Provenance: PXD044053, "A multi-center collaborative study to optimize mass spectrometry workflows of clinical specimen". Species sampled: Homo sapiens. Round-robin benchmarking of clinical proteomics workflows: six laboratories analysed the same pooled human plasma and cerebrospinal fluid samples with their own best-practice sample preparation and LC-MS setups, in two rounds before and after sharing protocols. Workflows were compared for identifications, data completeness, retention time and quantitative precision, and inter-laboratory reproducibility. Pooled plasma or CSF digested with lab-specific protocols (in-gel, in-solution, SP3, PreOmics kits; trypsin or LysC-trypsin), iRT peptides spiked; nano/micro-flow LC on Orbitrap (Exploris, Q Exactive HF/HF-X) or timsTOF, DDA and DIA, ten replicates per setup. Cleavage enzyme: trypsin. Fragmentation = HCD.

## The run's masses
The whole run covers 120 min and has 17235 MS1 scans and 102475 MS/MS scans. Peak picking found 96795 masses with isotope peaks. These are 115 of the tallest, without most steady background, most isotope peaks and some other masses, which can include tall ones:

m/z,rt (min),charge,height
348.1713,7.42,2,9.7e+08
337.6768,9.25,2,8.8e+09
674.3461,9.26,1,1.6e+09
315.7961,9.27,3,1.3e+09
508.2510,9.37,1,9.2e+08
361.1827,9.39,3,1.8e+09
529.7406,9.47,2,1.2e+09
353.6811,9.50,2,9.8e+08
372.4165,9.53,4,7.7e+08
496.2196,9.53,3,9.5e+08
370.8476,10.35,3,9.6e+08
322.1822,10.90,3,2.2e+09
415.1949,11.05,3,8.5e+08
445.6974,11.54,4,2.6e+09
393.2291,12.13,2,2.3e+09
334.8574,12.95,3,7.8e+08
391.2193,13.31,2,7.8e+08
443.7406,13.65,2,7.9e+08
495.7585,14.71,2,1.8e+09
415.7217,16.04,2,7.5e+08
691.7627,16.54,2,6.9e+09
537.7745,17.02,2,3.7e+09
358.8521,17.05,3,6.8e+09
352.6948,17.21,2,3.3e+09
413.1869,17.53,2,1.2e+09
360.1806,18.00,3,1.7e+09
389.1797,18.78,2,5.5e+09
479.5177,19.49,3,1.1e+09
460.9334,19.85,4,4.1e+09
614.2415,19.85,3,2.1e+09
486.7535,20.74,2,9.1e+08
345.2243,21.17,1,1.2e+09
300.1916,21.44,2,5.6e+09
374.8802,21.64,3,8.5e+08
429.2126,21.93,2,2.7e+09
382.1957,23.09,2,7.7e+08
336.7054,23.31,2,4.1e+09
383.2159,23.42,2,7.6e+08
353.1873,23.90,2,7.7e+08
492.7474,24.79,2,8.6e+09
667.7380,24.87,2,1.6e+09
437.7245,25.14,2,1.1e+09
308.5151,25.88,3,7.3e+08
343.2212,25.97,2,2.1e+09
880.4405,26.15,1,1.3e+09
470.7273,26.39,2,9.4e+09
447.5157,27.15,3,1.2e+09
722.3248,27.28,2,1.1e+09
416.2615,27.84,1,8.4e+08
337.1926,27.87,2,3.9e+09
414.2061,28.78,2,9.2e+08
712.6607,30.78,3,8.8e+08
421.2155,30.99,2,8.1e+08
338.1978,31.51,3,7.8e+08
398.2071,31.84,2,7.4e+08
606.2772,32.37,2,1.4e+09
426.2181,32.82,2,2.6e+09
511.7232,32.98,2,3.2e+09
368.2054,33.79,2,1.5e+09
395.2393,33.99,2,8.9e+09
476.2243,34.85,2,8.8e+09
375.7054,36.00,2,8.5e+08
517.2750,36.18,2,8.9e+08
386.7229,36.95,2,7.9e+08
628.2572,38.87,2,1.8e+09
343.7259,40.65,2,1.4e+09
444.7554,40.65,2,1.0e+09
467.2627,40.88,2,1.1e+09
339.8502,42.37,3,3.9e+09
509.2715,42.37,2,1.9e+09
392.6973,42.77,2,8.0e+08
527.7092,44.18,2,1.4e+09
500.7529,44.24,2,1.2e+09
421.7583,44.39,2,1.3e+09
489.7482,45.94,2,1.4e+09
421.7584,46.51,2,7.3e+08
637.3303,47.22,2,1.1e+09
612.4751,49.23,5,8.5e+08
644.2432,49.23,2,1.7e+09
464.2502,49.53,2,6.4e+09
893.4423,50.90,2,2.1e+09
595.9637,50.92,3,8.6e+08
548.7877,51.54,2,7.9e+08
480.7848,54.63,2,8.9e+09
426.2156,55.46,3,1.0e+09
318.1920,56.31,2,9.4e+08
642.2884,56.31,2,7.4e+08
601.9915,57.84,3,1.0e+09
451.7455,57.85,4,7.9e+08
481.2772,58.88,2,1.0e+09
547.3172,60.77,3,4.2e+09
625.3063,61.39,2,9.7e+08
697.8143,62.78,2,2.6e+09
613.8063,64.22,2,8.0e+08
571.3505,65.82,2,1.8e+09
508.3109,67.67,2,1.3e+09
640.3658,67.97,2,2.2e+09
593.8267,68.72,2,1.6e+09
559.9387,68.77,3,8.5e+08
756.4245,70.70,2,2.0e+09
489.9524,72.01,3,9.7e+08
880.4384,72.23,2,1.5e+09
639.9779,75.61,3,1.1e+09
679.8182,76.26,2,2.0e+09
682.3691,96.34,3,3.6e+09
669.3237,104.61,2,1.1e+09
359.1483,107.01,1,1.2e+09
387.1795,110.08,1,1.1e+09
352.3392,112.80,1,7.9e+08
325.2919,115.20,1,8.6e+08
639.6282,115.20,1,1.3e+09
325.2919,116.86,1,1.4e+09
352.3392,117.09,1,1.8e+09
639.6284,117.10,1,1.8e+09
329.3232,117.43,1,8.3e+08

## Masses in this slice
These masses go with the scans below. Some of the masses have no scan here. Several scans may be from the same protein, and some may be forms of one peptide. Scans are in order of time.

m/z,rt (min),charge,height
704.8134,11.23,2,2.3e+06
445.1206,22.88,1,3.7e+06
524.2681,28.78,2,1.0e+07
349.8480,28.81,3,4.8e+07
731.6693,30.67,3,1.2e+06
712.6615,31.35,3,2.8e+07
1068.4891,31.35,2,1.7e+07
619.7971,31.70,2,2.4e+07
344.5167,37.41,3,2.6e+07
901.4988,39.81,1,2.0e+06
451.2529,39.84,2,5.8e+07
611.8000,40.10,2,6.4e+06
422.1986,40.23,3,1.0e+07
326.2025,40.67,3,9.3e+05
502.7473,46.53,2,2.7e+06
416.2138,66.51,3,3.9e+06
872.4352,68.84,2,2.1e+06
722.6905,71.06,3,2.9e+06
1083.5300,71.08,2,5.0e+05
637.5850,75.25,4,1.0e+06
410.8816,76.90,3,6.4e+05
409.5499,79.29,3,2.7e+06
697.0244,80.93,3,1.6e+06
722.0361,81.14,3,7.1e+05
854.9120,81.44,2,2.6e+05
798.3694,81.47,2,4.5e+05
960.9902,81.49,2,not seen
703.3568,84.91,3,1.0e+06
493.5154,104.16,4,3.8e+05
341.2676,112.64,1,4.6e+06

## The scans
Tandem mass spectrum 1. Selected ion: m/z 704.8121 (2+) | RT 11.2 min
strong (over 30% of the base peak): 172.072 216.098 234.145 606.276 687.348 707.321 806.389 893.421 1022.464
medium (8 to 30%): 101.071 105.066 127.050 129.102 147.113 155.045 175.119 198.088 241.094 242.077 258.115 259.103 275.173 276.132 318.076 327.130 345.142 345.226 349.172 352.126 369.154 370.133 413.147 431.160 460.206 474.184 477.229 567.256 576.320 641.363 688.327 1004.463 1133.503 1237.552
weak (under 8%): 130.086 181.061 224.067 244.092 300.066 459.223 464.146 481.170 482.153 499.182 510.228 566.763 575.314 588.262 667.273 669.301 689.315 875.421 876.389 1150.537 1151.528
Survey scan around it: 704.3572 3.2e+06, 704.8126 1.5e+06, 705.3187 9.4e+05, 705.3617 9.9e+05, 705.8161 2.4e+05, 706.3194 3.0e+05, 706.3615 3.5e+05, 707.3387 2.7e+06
Ion assignments: 893.42 (y8); 707.32 (y6); 1022.46 (y9); 172.07 (b2); 216.10 (int SQ); 234.15 (y2); 606.28 (y5); 806.39 (y7); 477.23 (y4); 259.10 (b3); 349.17 (y3); 241.09 (b3-H2O); 147.11 (y1); 460.21 (y4-NH3); 1133.50 (y10-NH3); 242.08 (b3-NH3); 101.07 (imm Q); 155.05 (b2-NH3); 370.13 (b4-NH3); 129.10 (y1-H2O); 1237.55 (y11); 369.15 (b4-H2O); 567.26 (y10-NH3++); 345.14 (int SQE); 198.09 (int SQ-H2O); 327.13 (int SQE-H2O); 474.18 (int TEQD); 566.76 (y10-H2O++); 459.22 (y4-H2O); 588.26 (y5-H2O); 130.09 (y1-NH3); 244.09 (int QD); 499.18 (b5-NH3); 876.39 (y8-NH3); 689.32 (y6-H2O)
Proposed peptide: GNSQESVTEQDSK [secure, 99%]

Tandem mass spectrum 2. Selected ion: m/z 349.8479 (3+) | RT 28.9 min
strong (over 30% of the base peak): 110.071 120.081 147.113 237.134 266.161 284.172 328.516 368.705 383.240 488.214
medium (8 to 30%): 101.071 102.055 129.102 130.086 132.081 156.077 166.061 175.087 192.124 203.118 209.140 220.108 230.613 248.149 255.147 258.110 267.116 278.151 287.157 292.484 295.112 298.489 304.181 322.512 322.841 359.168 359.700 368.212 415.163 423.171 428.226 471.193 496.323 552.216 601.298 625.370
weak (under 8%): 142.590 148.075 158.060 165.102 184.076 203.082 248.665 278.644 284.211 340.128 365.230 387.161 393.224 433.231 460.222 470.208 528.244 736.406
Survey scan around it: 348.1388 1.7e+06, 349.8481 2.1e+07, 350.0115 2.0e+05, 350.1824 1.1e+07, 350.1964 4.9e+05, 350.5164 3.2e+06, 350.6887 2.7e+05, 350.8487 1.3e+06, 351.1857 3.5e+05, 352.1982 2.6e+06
Ion assignments: 284.17 (y2); 383.24 (y3); 488.21 (b4-CH4SO); 237.13 (int VH); 110.07 (imm H); 328.52 (prec-CH4SO+++); 120.08 (imm F); 266.16 (y2-H2O); 368.71 (y6-NH3++); 147.11 (y1); 102.06 (imm E); 304.18 (y5-H2O++); 601.30 (b5-CH4SO); 130.09 (y1-NH3); 129.10 (y1-H2O); 192.12 (y3++); 423.17 (b3); 267.12 (a2); 496.32 (y4); 625.37 (y5); 295.11 (b2); 101.07 (imm Q); 552.22 (b4); 209.14 (int VH-CO); 368.21 (y6-H2O++); 258.11 (int QE); 365.23 (y3-H2O); 248.67 (y4++); 142.59 (y2++); 736.41 (y6-NH3)
Proposed peptide: M[Oxidation]FQEIVHK [secure, 99%]

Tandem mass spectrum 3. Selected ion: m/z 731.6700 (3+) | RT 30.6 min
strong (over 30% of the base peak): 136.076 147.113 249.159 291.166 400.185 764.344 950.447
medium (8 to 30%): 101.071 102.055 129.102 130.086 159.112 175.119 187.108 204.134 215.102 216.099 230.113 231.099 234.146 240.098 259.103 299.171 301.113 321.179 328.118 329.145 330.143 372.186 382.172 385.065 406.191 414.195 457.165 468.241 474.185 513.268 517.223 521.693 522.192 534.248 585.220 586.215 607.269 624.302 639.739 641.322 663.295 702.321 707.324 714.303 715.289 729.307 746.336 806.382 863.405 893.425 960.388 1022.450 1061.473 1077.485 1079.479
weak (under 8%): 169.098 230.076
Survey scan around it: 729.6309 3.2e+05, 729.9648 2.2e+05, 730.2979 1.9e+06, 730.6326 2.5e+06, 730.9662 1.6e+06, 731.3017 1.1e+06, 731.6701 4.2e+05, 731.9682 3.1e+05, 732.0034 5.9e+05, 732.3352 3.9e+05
Ion assignments: 764.34 (y6); 291.17 (y2); 950.45 (y8); 400.19 (b4); 663.30 (y5); 215.10 (b2); 406.19 (y3); 301.11 (int DNA); 1079.48 (y9); 329.15 (b3); 187.11 (a2); 863.41 (y7); 101.07 (imm Q); 216.10 (int QS); 204.13 (y1); 102.06 (imm E); 517.22 (y4-NH3); 414.20 (int DNAL); 513.27 (b5); 534.25 (y4); 641.32 (b6); 624.30 (b6-NH3); 231.10 (int TE); 299.17 (int NAL); 474.19 (int TEQD); 1061.47 (y9-H2O); 746.34 (y6-H2O); 259.10 (int SGN); 382.17 (b4-H2O); 330.14 (int NSQ); 372.19 (a4); 230.08 (int DN)
Proposed peptide: VDNALQSGNSQESVTEQDSK[Carbamidomethyl] [uncertain, 40%] or VDNALQSGNSQESVTEQD[Carbamidomethyl]SK [outside chance, 35%]
The doubt is over which residue is modified.

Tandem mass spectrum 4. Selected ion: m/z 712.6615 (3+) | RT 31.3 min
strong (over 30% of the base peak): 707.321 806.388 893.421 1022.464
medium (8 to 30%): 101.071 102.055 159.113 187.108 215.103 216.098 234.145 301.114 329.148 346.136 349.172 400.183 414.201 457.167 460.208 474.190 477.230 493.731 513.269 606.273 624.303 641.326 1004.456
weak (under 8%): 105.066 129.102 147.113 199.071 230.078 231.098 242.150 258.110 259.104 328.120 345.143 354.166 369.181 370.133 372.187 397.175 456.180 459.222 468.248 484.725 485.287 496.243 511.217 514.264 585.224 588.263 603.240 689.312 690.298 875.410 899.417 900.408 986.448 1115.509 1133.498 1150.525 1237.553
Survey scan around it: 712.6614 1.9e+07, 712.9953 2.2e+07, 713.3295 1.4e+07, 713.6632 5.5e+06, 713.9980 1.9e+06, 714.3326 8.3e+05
Against scan 1, the neutral mass is about 727.35 Da heavier. Recurring here: scan 1's y3, y4, y5, y6, y7, y8, y9 and y11. Shifted by that mass: that scan's b2 to 899.42 (b9 here), b3 to 986.45 (b10 here).
Ion assignments: 707.32 (y6); 893.42 (y8); 1022.46 (y9); 806.39 (y7); 400.18 (b4); 606.27 (y5); 301.11 (int DNA); 234.15 (y2); 477.23 (y4); 101.07 (imm Q); 329.15 (b3); 349.17 (y3); 513.27 (b5); 641.33 (b6); 414.20 (int DNAL); 216.10 (int QS); 1004.46 (y9-H2O); 102.06 (imm E); 215.10 (b2); 346.14 (int SGNS); 460.21 (y4-NH3); 187.11 (a2); 624.30 (b6-NH3); 230.08 (int DN); 259.10 (int SGN); 986.45 (b10); 372.19 (a4); 1133.50 (y10-NH3); 258.11 (int QE); 459.22 (y4-H2O); 899.42 (b9); 147.11 (y1); 496.24 (b5-NH3); 354.17 (y6++); 588.26 (y5-H2O); 875.41 (y8-H2O); 129.10 (y1-H2O); 1237.55 (y11); 689.31 (y6-H2O); 690.30 (y6-NH3); 345.14 (int SQE); 1150.53 (y10); 242.15 (int LQ); 231.10 (int TE)
Proposed peptide: VDNALQSGNSQESVTEQDSK [secure, 99%]

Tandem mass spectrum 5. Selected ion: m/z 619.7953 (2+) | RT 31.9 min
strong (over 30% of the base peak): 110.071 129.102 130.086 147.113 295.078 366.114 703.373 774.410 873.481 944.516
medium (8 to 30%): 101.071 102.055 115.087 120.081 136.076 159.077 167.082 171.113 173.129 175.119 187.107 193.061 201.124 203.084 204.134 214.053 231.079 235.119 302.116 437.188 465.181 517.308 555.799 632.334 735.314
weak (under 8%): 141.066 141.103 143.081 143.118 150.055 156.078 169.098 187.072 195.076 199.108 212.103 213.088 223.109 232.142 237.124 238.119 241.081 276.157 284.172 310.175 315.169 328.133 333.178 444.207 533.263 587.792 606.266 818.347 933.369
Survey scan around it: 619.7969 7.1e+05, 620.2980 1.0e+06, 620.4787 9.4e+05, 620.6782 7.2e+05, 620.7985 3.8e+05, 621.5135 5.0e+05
Ion assignments: 774.41 (y7); 944.52 (y9); 873.48 (y8); 295.08 (b2); 703.37 (y6); 366.11 (b3); 302.12 (b3-CH4SO); 517.31 (y4); 231.08 (b2-CH4SO); 632.33 (y5); 175.12 (y1); 101.07 (imm Q); 465.18 (b4); 437.19 (a4)
Proposed peptide: M[Oxidation]M[Oxidation]AVAADTLQR [secure, 99%]

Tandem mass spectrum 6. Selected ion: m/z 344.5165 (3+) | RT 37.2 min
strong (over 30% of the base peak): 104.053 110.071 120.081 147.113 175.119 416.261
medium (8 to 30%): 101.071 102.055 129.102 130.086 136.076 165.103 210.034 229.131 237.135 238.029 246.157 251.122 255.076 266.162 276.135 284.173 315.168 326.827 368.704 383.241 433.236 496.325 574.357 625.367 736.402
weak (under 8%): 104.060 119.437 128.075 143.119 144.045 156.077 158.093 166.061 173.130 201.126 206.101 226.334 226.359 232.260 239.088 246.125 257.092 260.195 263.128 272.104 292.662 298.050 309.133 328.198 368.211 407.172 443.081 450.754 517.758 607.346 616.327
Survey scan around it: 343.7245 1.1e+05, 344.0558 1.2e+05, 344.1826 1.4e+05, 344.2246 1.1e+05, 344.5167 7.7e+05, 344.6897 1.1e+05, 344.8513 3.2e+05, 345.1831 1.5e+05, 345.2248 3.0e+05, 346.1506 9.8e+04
Relative to scan 2, the neutral mass is about 15.99 Da lighter. Shared peaks include scan 2's y1, y2, y3, y4 and y5. Moved by the same mass: that scan's b3 to 407.17.
Ion assignments: 120.08 (imm F); 104.05 (imm M); 110.07 (imm H); 147.11 (y1); 284.17 (y2); 129.10 (y1-H2O); 130.09 (y1-NH3); 237.14 (int VH); 625.37 (y5); 383.24 (y3); 101.07 (imm Q); 251.12 (a2); 266.16 (y2-H2O); 736.40 (y6-NH3); 276.14 (int FQ); 368.70 (y6-NH3++); 102.06 (imm E); 496.33 (y4); 368.21 (y6-H2O++); 407.17 (b3); 450.75 (y7++)
Proposed peptide: MFQEIVHK [secure, 99%]

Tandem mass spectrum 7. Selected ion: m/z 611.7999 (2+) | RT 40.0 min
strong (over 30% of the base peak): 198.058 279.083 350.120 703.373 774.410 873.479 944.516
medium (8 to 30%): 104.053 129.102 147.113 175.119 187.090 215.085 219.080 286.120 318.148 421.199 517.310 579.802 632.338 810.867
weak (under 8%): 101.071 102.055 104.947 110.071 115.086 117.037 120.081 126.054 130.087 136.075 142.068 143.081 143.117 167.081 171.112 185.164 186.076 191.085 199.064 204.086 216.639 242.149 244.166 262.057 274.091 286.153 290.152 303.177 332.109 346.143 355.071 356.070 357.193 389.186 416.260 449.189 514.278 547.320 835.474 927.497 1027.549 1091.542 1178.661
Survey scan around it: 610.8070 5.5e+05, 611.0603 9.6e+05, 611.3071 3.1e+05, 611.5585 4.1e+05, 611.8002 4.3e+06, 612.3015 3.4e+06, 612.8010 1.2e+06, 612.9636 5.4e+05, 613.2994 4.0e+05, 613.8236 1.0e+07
Relative to scan 5, this peptide measures about 15.99 Da lighter. The peaks in common include scan 5's y1, y4, y5, y6, y7, y8 and y9. Shifted by that mass: that scan's b2 to 279.08, b3 to 350.12, b4 to 449.19.
Ion assignments: 774.41 (y7); 944.52 (y9); 279.08 (b2); 350.12 (b3); 873.48 (y8); 703.37 (y6); 517.31 (y4); 104.05 (imm M); 215.09 (b2-CH4SO); 632.34 (y5); 175.12 (y1); 318.15 (int M[Oxidation]AV); 579.80 (prec-CH4SO++); 286.12 (b3-CH4SO); 219.08 (int M[Oxidation]A); 449.19 (b4); 1027.55 (y10-CH4SO); 191.09 (int M[Oxidation]A-CO); 303.18 (y2); 332.11 (b3-H2O); 143.12 (int AV-CO); 101.07 (imm Q); 1091.54 (y10); 115.09 (int AA-CO); 171.11 (int AV); 286.15 (y2-NH3); 389.19 (int M[Oxidation]AVA); 416.26 (y3); 143.08 (int AA); 242.15 (int LQ); 927.50 (y9-NH3)
Proposed peptide: MM[Oxidation]AVAADTLQR [probable, 90%] or M[Oxidation]MAVAADTLQR [outside chance, 10%]
The doubt is over which residue is modified.

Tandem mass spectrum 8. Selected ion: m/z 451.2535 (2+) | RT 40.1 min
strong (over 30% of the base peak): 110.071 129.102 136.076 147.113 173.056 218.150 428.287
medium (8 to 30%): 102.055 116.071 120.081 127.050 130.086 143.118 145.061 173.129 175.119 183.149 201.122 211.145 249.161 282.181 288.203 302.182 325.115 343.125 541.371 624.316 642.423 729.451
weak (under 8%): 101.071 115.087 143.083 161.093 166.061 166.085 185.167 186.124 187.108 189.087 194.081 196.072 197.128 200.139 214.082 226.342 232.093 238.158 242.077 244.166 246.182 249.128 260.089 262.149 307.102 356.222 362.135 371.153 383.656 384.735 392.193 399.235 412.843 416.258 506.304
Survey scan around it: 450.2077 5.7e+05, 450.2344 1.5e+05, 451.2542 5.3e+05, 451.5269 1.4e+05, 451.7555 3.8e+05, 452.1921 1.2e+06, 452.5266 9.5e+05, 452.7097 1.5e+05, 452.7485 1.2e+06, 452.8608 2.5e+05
Ion assignments: 428.29 (y4); 129.10 (y1-H2O); 218.15 (y2); 147.11 (y1); 173.06 (b2); 145.06 (a2); 541.37 (y5); 130.09 (y1-NH3); 642.42 (y6); 282.18 (int PIA); 343.13 (b4-H2O); 729.45 (y7); 201.12 (y2-NH3); 200.14 (y2-H2O); 242.08 (b3-H2O); 260.09 (b3); 232.09 (a3); 356.22 (y7-H2O++); 384.74 (y8-H2O++)
Proposed peptide: DGSTIPIAK [secure, 99%]

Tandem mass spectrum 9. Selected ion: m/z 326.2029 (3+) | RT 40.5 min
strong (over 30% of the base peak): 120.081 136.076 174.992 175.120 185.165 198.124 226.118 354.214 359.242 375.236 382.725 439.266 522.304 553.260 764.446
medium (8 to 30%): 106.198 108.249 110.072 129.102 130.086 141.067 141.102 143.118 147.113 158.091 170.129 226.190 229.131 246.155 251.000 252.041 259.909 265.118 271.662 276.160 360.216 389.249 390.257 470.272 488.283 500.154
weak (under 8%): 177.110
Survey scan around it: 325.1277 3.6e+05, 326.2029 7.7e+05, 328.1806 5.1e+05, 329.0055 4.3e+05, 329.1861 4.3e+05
Ion assignments: 522.30 (y4); 120.08 (imm F); 175.12 (y1); 382.73 (y6++); 185.17 (a2); 439.27 (y7++); 764.45 (y6); 354.21 (y5++); 375.24 (y3); 158.09 (y1-NH3)
Proposed peptide: VIGK[Carbamidomethyl]FSIR [probable, 90%]

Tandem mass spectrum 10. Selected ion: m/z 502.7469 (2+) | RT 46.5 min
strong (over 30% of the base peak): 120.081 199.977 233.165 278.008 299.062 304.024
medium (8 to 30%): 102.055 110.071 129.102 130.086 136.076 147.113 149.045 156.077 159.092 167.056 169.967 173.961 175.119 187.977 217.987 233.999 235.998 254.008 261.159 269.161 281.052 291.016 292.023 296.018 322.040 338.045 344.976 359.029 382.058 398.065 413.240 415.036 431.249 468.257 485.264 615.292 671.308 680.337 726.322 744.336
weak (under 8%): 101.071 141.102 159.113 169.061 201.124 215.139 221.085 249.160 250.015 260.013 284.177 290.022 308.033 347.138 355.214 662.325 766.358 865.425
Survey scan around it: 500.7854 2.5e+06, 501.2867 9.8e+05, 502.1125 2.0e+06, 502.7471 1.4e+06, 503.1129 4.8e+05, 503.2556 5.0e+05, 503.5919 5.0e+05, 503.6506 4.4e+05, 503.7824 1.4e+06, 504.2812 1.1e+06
Ion assignments: 120.08 (imm F); 233.17 (a2); 156.08 (y1); 110.07 (imm H); 744.34 (y6); 261.16 (b2); 680.34 (y6-CH4SO); 615.29 (y5); 102.06 (imm E); 468.26 (y4); 269.16 (y2); 726.32 (y6-H2O); 101.07 (imm Q); 347.14 (int M[Oxidation]AQ)
Proposed peptide: FLEM[Oxidation]AQLH [favoured, 80%]

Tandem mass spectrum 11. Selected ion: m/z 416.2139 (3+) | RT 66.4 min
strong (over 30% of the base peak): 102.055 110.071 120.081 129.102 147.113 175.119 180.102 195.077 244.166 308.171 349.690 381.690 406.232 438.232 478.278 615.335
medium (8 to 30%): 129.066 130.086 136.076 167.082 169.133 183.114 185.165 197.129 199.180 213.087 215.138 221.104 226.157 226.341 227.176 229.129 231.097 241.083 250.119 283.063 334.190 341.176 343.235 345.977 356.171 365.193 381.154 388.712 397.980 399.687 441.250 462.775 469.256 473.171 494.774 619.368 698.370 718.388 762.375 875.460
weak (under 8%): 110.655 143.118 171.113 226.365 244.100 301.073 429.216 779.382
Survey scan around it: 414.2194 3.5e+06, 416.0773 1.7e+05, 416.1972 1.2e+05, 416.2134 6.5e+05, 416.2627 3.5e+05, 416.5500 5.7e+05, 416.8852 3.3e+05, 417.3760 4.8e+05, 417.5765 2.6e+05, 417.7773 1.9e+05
Ion assignments: 615.34 (y4); 381.69 (y5++); 438.23 (y6++); 308.17 (y4++); 349.69 (y5-CH4SO++); 175.12 (y1); 478.28 (y3); 102.06 (a1); 406.23 (y6-CH4SO++); 110.07 (imm H); 365.19 (y2); 698.37 (y5-CH4SO); 241.08 (b2-H2O); 762.38 (y5); 494.77 (y7++); 462.78 (y7-CH4SO++); 231.10 (a2); 875.46 (y6)
Proposed peptide: EEILM[Oxidation]HLW[Trp->Kynurenin]R [probable, 90%]

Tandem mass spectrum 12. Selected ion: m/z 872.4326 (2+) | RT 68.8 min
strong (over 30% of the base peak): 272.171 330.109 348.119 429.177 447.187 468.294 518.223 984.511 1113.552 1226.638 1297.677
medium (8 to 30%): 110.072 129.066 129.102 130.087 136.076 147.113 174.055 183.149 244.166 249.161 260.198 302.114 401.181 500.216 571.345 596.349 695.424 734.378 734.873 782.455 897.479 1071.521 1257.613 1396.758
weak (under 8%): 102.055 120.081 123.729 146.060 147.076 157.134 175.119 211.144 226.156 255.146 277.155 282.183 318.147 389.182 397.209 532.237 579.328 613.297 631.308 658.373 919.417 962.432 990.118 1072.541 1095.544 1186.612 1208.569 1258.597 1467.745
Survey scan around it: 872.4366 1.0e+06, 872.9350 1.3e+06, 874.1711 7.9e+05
Ion assignments: 1113.55 (y10); 348.12 (b2); 984.51 (y9); 1297.68 (y12); 1226.64 (y11); 429.18 (b3-H2O); 330.11 (b2-H2O); 468.29 (y4); 447.19 (b3); 518.22 (b4); 272.17 (y2); 782.46 (y7); 500.22 (b4-H2O); 596.35 (y5); 897.48 (y8); 695.42 (y6); 1095.54 (y10-H2O); 175.12 (y1); 255.15 (y2-NH3); 579.33 (y5-NH3); 631.31 (b5); 613.30 (b5-H2O); 389.18 (int W[Dioxidation]VA); 102.06 (a1); 318.15 (int W[Dioxidation]V)
Proposed peptide: EW[Dioxidation]VAIESDSVQPVPR [probable, 90%]

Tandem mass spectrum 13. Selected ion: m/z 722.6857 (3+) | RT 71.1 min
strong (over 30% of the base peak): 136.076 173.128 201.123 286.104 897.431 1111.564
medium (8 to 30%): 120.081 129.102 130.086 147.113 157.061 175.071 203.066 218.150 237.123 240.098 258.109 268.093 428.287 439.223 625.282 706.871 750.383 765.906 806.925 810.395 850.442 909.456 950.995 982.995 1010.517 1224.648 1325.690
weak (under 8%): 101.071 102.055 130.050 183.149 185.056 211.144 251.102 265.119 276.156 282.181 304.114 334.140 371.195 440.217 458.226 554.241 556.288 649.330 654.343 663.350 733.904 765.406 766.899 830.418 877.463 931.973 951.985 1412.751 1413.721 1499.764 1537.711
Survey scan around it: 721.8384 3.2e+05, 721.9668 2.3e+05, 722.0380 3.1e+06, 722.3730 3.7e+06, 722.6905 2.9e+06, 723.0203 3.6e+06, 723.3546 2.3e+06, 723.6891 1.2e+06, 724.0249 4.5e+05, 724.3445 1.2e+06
Ion assignments: 173.13 (int SL-CO); 286.10 (b3-H2O); 201.12 (int SL); 136.08 (imm Y); 1111.56 (y9); 897.43 (y7); 750.38 (y13++); 1010.52 (y8); 237.12 (int TY-CO); 175.07 (a2); 850.44 (y15++); 147.11 (y1); 1224.65 (y10); 129.10 (y1-H2O); 625.28 (y5); 806.93 (y14++); 203.07 (b2); 706.87 (y12++); 810.40 (y6); 439.22 (y3); 130.09 (y1-NH3); 1325.69 (y11); 185.06 (b2-H2O); 265.12 (int TY); 1499.76 (y13); 663.35 (y11++); 304.11 (b3); 251.10 (int YS); 440.22 (y7-H2O++); 931.97 (y16++); 554.24 (y4); 556.29 (y9++); 654.34 (y11-H2O++); 276.16 (y2); 102.06 (imm E)
Proposed peptide: DSTYSLSSTLTLSK[Carbamidomethyl]ADYEK [probable, 90%]

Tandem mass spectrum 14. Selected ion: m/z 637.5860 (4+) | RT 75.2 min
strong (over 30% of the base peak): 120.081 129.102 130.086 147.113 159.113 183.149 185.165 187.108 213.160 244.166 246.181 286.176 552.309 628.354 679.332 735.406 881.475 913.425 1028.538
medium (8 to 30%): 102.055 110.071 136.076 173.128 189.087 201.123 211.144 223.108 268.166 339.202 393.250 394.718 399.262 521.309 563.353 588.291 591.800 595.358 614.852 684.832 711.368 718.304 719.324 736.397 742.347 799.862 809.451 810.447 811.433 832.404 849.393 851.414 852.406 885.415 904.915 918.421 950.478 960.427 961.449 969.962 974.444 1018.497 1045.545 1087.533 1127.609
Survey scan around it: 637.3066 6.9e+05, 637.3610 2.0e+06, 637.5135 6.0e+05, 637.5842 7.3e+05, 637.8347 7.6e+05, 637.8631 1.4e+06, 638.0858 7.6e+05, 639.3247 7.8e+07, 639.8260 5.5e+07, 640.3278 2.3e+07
Ion assignments: 913.43 (y16++); 187.11 (b2); 286.18 (b3); 159.11 (a2); 679.33 (y18+++); 399.26 (b4); 1018.50 (y18++); 110.07 (imm H); 969.96 (y17++); 961.45 (y17-NH3++); 799.86 (y13++); 102.06 (imm E); 742.35 (y12++); 849.39 (y14++); 684.83 (y11++); 1045.55 (y8); 268.17 (b3-H2O); 904.92 (y16-NH3++); 339.20 (int PLGA); 591.80 (y9++)
Proposed peptide: SVVLIPLGAVDDGEHSQNEK[Carbamidomethyl]INR [favoured, 65%] or SVVLIPLGAVDDGEHSQNE[Carbamidomethyl]KINR [outside chance, 5%]
The doubt is over which residue is modified.

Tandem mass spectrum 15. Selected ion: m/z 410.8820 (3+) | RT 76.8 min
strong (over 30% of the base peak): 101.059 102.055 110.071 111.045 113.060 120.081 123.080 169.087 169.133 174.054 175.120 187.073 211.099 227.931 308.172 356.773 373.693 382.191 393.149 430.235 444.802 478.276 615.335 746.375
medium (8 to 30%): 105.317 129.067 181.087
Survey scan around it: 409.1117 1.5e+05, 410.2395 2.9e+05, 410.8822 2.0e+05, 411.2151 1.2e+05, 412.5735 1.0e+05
Against scan 11, the neutral mass is about 16.00 Da lighter. Recurring here: scan 11's y1, y3, y4 and y4++. Moved by the same mass, divided by the ion's charge: that scan's y5 to 746.38, y5++ to 373.69, y6++ to 430.24.
Ion assignments: 308.17 (y4++); 478.28 (y3); 615.34 (y4); 373.69 (y5++); 102.06 (a1); 746.38 (y5); 430.24 (y6++); 175.12 (y1); 110.07 (imm H); 382.19 (int LMH)
Proposed peptide: EEILMHLW[Trp->Kynurenin]R [probable, 90%]

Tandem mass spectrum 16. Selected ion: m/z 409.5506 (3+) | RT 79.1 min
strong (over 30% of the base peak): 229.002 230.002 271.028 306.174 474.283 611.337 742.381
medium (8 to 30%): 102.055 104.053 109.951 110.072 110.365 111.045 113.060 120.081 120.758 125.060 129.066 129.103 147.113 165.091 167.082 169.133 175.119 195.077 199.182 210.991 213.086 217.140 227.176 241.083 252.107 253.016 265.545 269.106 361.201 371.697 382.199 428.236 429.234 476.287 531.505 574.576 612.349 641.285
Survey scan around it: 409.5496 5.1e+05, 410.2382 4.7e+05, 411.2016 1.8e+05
Relative to scan 15, the neutral mass is about 3.99 Da lighter. Shared peaks include scan 15's y1. Moved by the same mass, divided by the ion's charge: scan 15's y3 to 474.28, y4 to 611.34, y4++ to 306.17, y5 to 742.38, y5++ to 371.70.
Ion assignments: 306.17 (y4++); 611.34 (y4); 742.38 (y5); 474.28 (y3); 371.70 (y5++); 110.07 (imm H); 428.24 (y6++); 361.20 (y2); 175.12 (y1); 102.06 (a1); 241.08 (b2-H2O); 104.05 (imm M)
Proposed peptide: EEILMHLWR [secure, 99%]

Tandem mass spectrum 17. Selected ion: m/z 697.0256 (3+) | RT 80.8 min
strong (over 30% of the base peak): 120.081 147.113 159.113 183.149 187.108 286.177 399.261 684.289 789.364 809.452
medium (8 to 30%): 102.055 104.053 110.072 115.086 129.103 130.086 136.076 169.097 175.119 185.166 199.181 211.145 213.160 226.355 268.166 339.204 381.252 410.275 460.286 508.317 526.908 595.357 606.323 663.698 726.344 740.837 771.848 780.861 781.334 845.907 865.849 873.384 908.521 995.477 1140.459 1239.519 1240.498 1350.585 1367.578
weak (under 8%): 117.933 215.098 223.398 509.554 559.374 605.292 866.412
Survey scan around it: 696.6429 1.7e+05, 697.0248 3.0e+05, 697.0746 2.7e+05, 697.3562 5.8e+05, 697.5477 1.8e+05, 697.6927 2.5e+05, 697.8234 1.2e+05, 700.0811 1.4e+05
Ion assignments: 789.36 (y15++); 286.18 (b3); 187.11 (b2); 399.26 (b4); 159.11 (a2); 147.11 (y1); 684.29 (y13++); 183.15 (int IP-CO); 1140.46 (y10); 129.10 (y1-H2O); 1367.58 (y13); 213.16 (int VL); 339.20 (int PLGA); 211.15 (int IP); 130.09 (y1-NH3); 110.07 (imm H); 845.91 (y16++); 268.17 (b3-H2O); 185.17 (int VL-CO); 1239.52 (y11); 740.84 (y14++); 102.06 (imm E); 780.86 (y15-NH3++); 381.25 (b4-H2O); 169.10 (b2-H2O); 605.29 (y5)
Proposed peptide: SVVLIPLGAVD[Dehydrated]DGEHSQNEK [outside chance, 35%] or SVVLIPLGAVDD[Dehydrated]GEHSQNEK [outside chance, 35%] or SVVLIPLGAVDDGE[Dehydrated]HSQNEK [outside chance, 15%]
The doubt is over which residue is modified.

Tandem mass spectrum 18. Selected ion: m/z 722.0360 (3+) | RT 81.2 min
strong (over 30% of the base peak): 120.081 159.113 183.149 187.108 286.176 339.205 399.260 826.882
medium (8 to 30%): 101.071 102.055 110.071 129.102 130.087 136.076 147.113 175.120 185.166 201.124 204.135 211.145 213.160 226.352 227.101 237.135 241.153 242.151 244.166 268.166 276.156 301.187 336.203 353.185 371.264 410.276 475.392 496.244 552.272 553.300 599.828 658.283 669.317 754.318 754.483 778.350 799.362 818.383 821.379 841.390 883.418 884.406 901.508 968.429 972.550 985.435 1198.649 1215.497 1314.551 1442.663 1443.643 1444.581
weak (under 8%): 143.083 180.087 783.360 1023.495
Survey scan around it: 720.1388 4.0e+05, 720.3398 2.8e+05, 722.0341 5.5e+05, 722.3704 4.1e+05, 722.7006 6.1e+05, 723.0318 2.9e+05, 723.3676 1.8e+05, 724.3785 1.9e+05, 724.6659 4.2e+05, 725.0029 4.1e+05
Ion assignments: 286.18 (b3); 826.88 (y15++); 187.11 (b2); 159.11 (a2); 399.26 (b4); 183.15 (int IP-CO); 339.21 (int PLGA); 1215.50 (y10); 213.16 (int VL); 102.06 (imm E); 211.15 (int IP); 147.11 (y1); 130.09 (y1-NH3); 268.17 (b3-H2O); 101.07 (imm Q); 129.10 (y1-H2O); 110.07 (imm H); 799.36 (y6); 883.42 (y16++); 985.44 (y8); 185.17 (int VL-CO); 371.26 (a4); 1314.55 (y11); 778.35 (y14++); 276.16 (y2); 553.30 (int PLGAVD); 242.15 (int LGA)
Proposed peptide: SVVLIPLGAVDDGEH[Carbamidomethyl]SQNEK [favoured, 70%]

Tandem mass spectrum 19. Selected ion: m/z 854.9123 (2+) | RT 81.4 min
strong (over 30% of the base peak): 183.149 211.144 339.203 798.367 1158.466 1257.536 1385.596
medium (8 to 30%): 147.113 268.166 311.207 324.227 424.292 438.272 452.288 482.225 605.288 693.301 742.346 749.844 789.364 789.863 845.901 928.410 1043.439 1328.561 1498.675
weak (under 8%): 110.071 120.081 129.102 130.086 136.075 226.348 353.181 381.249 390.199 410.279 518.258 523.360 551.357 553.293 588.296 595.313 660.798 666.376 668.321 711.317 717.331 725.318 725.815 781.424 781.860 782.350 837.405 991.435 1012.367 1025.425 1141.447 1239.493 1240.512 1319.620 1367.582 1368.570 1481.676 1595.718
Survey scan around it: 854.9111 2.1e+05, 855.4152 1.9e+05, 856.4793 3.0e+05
Ion assignments: 798.37 (y15++); 211.14 (b2); 183.15 (a2); 1158.47 (y10); 1385.60 (y13); 1257.54 (y11); 339.20 (int PLGA); 928.41 (y8); 693.30 (y13++); 1498.68 (y14); 742.35 (y6); 1043.44 (y9); 789.86 (y15-NH3++); 605.29 (y5); 438.27 (int PLGAV); 268.17 (int PLG); 749.84 (y14++); 845.90 (prec-H2O++); 452.29 (b5); 147.11 (y1); 1328.56 (y12); 789.36 (y15-H2O++); 424.29 (a5); 324.23 (b3); 129.10 (y1-H2O); 381.25 (b4); 1595.72 (y15); 390.20 (y3); 110.07 (imm H); 523.36 (a6); 551.36 (b6); 1141.45 (y10-NH3); 725.32 (y6-NH3); 781.86 (b15++); 130.09 (y1-NH3); 717.33 (b14++); 1240.51 (y11-NH3); 1368.57 (y13-NH3); 1367.58 (y13-H2O); 666.38 (b7); 518.26 (y4); 1319.62 (b13); 1025.43 (y9-H2O)
Proposed peptide: IPLGAVDDGEHSQNEK [secure, 99%]

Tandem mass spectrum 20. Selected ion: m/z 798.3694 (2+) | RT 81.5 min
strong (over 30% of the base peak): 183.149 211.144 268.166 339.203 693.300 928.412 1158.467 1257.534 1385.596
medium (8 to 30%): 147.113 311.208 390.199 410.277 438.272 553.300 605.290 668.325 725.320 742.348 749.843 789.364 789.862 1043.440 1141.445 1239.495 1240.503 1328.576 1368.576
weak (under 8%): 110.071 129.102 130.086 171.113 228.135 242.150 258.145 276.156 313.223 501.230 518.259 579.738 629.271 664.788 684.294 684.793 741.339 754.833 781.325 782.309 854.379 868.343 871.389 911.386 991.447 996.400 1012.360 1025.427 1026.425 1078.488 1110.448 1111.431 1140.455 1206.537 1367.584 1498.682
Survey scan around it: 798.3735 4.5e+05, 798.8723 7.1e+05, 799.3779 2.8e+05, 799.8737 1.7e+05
Against scan 19, this peptide measures about 113.09 Da lighter. The peaks in common include that scan's y9, y10, y11, y12, y13, y13++, y14 and y14++. Shifted by that mass: scan 19's b3 to 211.14 (b2 here), b4 to 268.17 (b3 here), b5 to 339.20 (b4 here), b6 to 438.27 (b5 here), b7 to 553.30 (b6 here).
Ion assignments: 183.15 (a2); 339.20 (b4); 1158.47 (y10); 1385.60 (y13); 268.17 (b3); 693.30 (y13++); 211.14 (b2); 1257.53 (y11); 928.41 (y8); 605.29 (y5); 1043.44 (y9); 742.35 (y6); 311.21 (a4); 749.84 (y14++); 789.86 (prec-NH3++); 438.27 (b5); 410.28 (a5); 789.36 (prec-H2O++); 390.20 (y3); 553.30 (b6); 725.32 (b14++); 1141.45 (y10-NH3); 1240.50 (y11-NH3); 147.11 (y1); 1368.58 (y13-NH3); 668.33 (b7); 1328.58 (y12); 991.45 (b10); 1498.68 (y14); 629.27 (y11++); 242.15 (int LGA); 129.10 (y1-H2O); 518.26 (y4); 684.79 (y13-NH3++); 1140.46 (y10-H2O); 1367.58 (y13-H2O); 276.16 (y2); 258.15 (y2-H2O); 579.74 (y10++); 171.11 (int LG); 664.79 (y12++); 684.29 (y13-H2O++); 911.39 (y8-NH3); 1206.54 (b12); 130.09 (y1-NH3); 501.23 (y4-NH3); 871.39 (y7); 228.14 (int GAV); 110.07 (imm H); 1078.49 (b11); 1025.43 (y9-H2O)
Proposed peptide: PLGAVDDGEHSQNEK [secure, 99%]

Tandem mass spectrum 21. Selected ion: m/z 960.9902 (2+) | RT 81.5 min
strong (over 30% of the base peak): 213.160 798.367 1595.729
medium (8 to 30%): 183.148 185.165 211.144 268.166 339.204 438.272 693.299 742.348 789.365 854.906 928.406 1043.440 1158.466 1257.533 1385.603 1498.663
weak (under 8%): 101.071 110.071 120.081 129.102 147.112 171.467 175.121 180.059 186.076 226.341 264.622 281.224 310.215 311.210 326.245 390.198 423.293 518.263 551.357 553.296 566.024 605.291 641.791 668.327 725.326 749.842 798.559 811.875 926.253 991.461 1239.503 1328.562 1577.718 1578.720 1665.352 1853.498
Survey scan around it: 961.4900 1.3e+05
Against scan 19, the neutral mass is about 212.16 Da heavier. The peaks in common include that scan's y11, y12, y13, y13++, y14, y14++, y15 and y15++. Shifted by that mass: that scan's b2 to 423.29 (b4 here).
Ion assignments: 798.37 (y15++); 213.16 (b2); 1595.73 (y15); 1385.60 (y13); 185.17 (a2); 1158.47 (y10); 1257.53 (y11); 928.41 (y8); 854.91 (y16++); 339.20 (int PLGA); 693.30 (y13++); 183.15 (int IP-CO); 211.14 (int IP); 1043.44 (y9); 742.35 (y6); 268.17 (int PLG); 1498.66 (y14); 789.37 (y15-H2O++); 438.27 (int PLGAV); 605.29 (y5); 326.25 (b3); 749.84 (y14++); 553.30 (int PLGAVD); 147.11 (y1); 1578.72 (y15-NH3); 390.20 (y3); 1328.56 (y12); 725.33 (y6-NH3); 129.10 (y1-H2O); 110.07 (imm H); 1577.72 (y15-H2O); 101.07 (imm Q); 518.26 (y4); 423.29 (b4)
Proposed peptide: VLIPLGAVDDGEHSQNEK [secure, 99%]

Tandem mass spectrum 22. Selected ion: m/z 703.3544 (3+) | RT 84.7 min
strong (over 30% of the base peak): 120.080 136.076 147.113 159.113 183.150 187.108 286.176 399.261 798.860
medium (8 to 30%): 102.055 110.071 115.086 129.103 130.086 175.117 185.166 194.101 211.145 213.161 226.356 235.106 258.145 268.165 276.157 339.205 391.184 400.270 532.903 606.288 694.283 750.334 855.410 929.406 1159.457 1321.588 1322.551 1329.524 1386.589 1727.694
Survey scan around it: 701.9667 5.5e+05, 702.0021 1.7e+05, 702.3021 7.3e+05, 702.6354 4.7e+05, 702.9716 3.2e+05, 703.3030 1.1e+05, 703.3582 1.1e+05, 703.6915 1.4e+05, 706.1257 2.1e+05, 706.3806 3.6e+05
Ion assignments: 286.18 (b3); 798.86 (y15++); 187.11 (b2); 159.11 (a2); 183.15 (int IP-CO); 147.11 (y1); 399.26 (b4); 129.10 (y1-H2O); 213.16 (int VL); 276.16 (y2); 339.21 (int PLGA); 268.17 (b3-H2O); 211.15 (int IP); 130.09 (y1-NH3); 1386.59 (y13); 929.41 (y8); 1159.46 (y10); 750.33 (y14++); 391.18 (y3); 855.41 (y16++); 102.06 (imm E); 258.15 (y2-H2O); 110.07 (imm H); 185.17 (int VL-CO)
Proposed peptide: SVVLIPLGAVDDGEHSQN[Deamidated]EK [secure, 98%]

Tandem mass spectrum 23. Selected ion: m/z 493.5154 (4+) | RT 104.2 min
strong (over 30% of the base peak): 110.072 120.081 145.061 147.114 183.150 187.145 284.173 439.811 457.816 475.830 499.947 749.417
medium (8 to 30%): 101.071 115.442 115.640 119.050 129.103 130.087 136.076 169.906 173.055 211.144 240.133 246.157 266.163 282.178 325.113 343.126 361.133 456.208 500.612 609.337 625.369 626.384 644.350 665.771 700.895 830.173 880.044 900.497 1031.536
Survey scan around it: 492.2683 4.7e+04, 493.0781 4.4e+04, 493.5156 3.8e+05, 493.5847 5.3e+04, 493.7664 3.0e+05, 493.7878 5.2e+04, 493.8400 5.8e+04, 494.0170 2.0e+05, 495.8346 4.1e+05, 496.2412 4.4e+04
Compared with scan 6, this peptide measures about 939.50 Da heavier. The peaks in common include that scan's y1, y2 and y5.
Ion assignments: 145.06 (a2); 120.08 (imm F); 284.17 (y2); 110.07 (imm H); 749.42 (y12++); 499.95 (y12+++); 183.15 (int IP-CO); 147.11 (y1); 173.06 (b2); 129.10 (y1-H2O); 700.90 (y11++); 644.35 (y10++); 343.13 (b4-H2O); 130.09 (y1-NH3); 211.14 (int IP); 1031.54 (y8); 101.07 (imm Q); 266.16 (y2-H2O); 456.21 (b5-H2O); 625.37 (y5); 900.50 (y7); 361.13 (b4)
Proposed peptide: DGSTIPIAK[Carbamidomethyl]MFQEIVHK [favoured, 75%]

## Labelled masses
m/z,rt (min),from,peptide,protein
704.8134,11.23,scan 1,GNSQESVTEQDSK,Immunoglobulin kappa light chain (P0DOX7) (or a close relative)
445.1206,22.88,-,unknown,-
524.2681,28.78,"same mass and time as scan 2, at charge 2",M[Oxidation]FQEIVHK,CNDP1
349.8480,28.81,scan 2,M[Oxidation]FQEIVHK,CNDP1
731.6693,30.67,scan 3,VDNALQSGNSQESVTEQDSK[Carbamidomethyl] (only a guess),"Immunoglobulin kappa light chain (P0DOX7) (or a close relative), if the peptide is right"
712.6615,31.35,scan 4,VDNALQSGNSQESVTEQDSK,Immunoglobulin kappa light chain (P0DOX7) (or a close relative)
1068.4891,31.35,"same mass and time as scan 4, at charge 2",VDNALQSGNSQESVTEQDSK,Immunoglobulin kappa light chain (P0DOX7) (or a close relative)
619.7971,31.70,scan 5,M[Oxidation]M[Oxidation]AVAADTLQR,CNDP1
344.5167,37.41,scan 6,MFQEIVHK,CNDP1
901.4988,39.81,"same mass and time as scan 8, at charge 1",DGSTIPIAK,CNDP1
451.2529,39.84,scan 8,DGSTIPIAK,CNDP1
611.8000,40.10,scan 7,MM[Oxidation]AVAADTLQR (site uncertain),CNDP1
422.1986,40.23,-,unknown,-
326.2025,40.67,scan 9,VIGK[Carbamidomethyl]FSIR,CNDP1
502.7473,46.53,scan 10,FLEM[Oxidation]AQLH (uncertain),"CNDP1, if the peptide is right"
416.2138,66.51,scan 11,EEILM[Oxidation]HLW[Trp->Kynurenin]R,CNDP1
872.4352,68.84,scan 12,EW[Dioxidation]VAIESDSVQPVPR,CNDP1
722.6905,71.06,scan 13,DSTYSLSSTLTLSK[Carbamidomethyl]ADYEK,Immunoglobulin kappa light chain (P0DOX7) (or a close relative)
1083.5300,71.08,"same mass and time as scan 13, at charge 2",DSTYSLSSTLTLSK[Carbamidomethyl]ADYEK,Immunoglobulin kappa light chain (P0DOX7) (or a close relative)
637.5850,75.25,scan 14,SVVLIPLGAVDDGEHSQNEK[Carbamidomethyl]INR (uncertain),"CNDP1, if the peptide is right"
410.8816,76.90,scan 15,EEILMHLW[Trp->Kynurenin]R,CNDP1
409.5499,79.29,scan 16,EEILMHLWR,CNDP1
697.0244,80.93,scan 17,SVVLIPLGAVD[Dehydrated]DGEHSQNEK (site uncertain),CNDP1
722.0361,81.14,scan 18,SVVLIPLGAVDDGEH[Carbamidomethyl]SQNEK (uncertain),"CNDP1, if the peptide is right"
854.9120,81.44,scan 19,IPLGAVDDGEHSQNEK,CNDP1
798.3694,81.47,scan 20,PLGAVDDGEHSQNEK,CNDP1
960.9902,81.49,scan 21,VLIPLGAVDDGEHSQNEK,CNDP1
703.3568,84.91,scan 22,SVVLIPLGAVDDGEHSQN[Deamidated]EK,CNDP1
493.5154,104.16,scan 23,DGSTIPIAK[Carbamidomethyl]MFQEIVHK (uncertain),"CNDP1, if the peptide is right"
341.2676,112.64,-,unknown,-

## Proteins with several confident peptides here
- Scans 1, 4 and 13: 3 peptides of Immunoglobulin kappa light chain (P0DOX7). These scans cover residues 150-188 of its 214 residues. Each could also come from a close relative. Scan 3 may belong here too.
- Scans 2, 5, 6, 7, 8, 9, 11, 12, 15, 16, 17, 19, 20, 21 and 22: 10 peptides of Beta-Ala-His dipeptidase (CNDP1, Q96KN2). These scans cover residues 55-69, 77-87, 335-343, 369-376 and 447-483 of its 507 residues. Scans 10, 14, 18 and 23 may belong here too.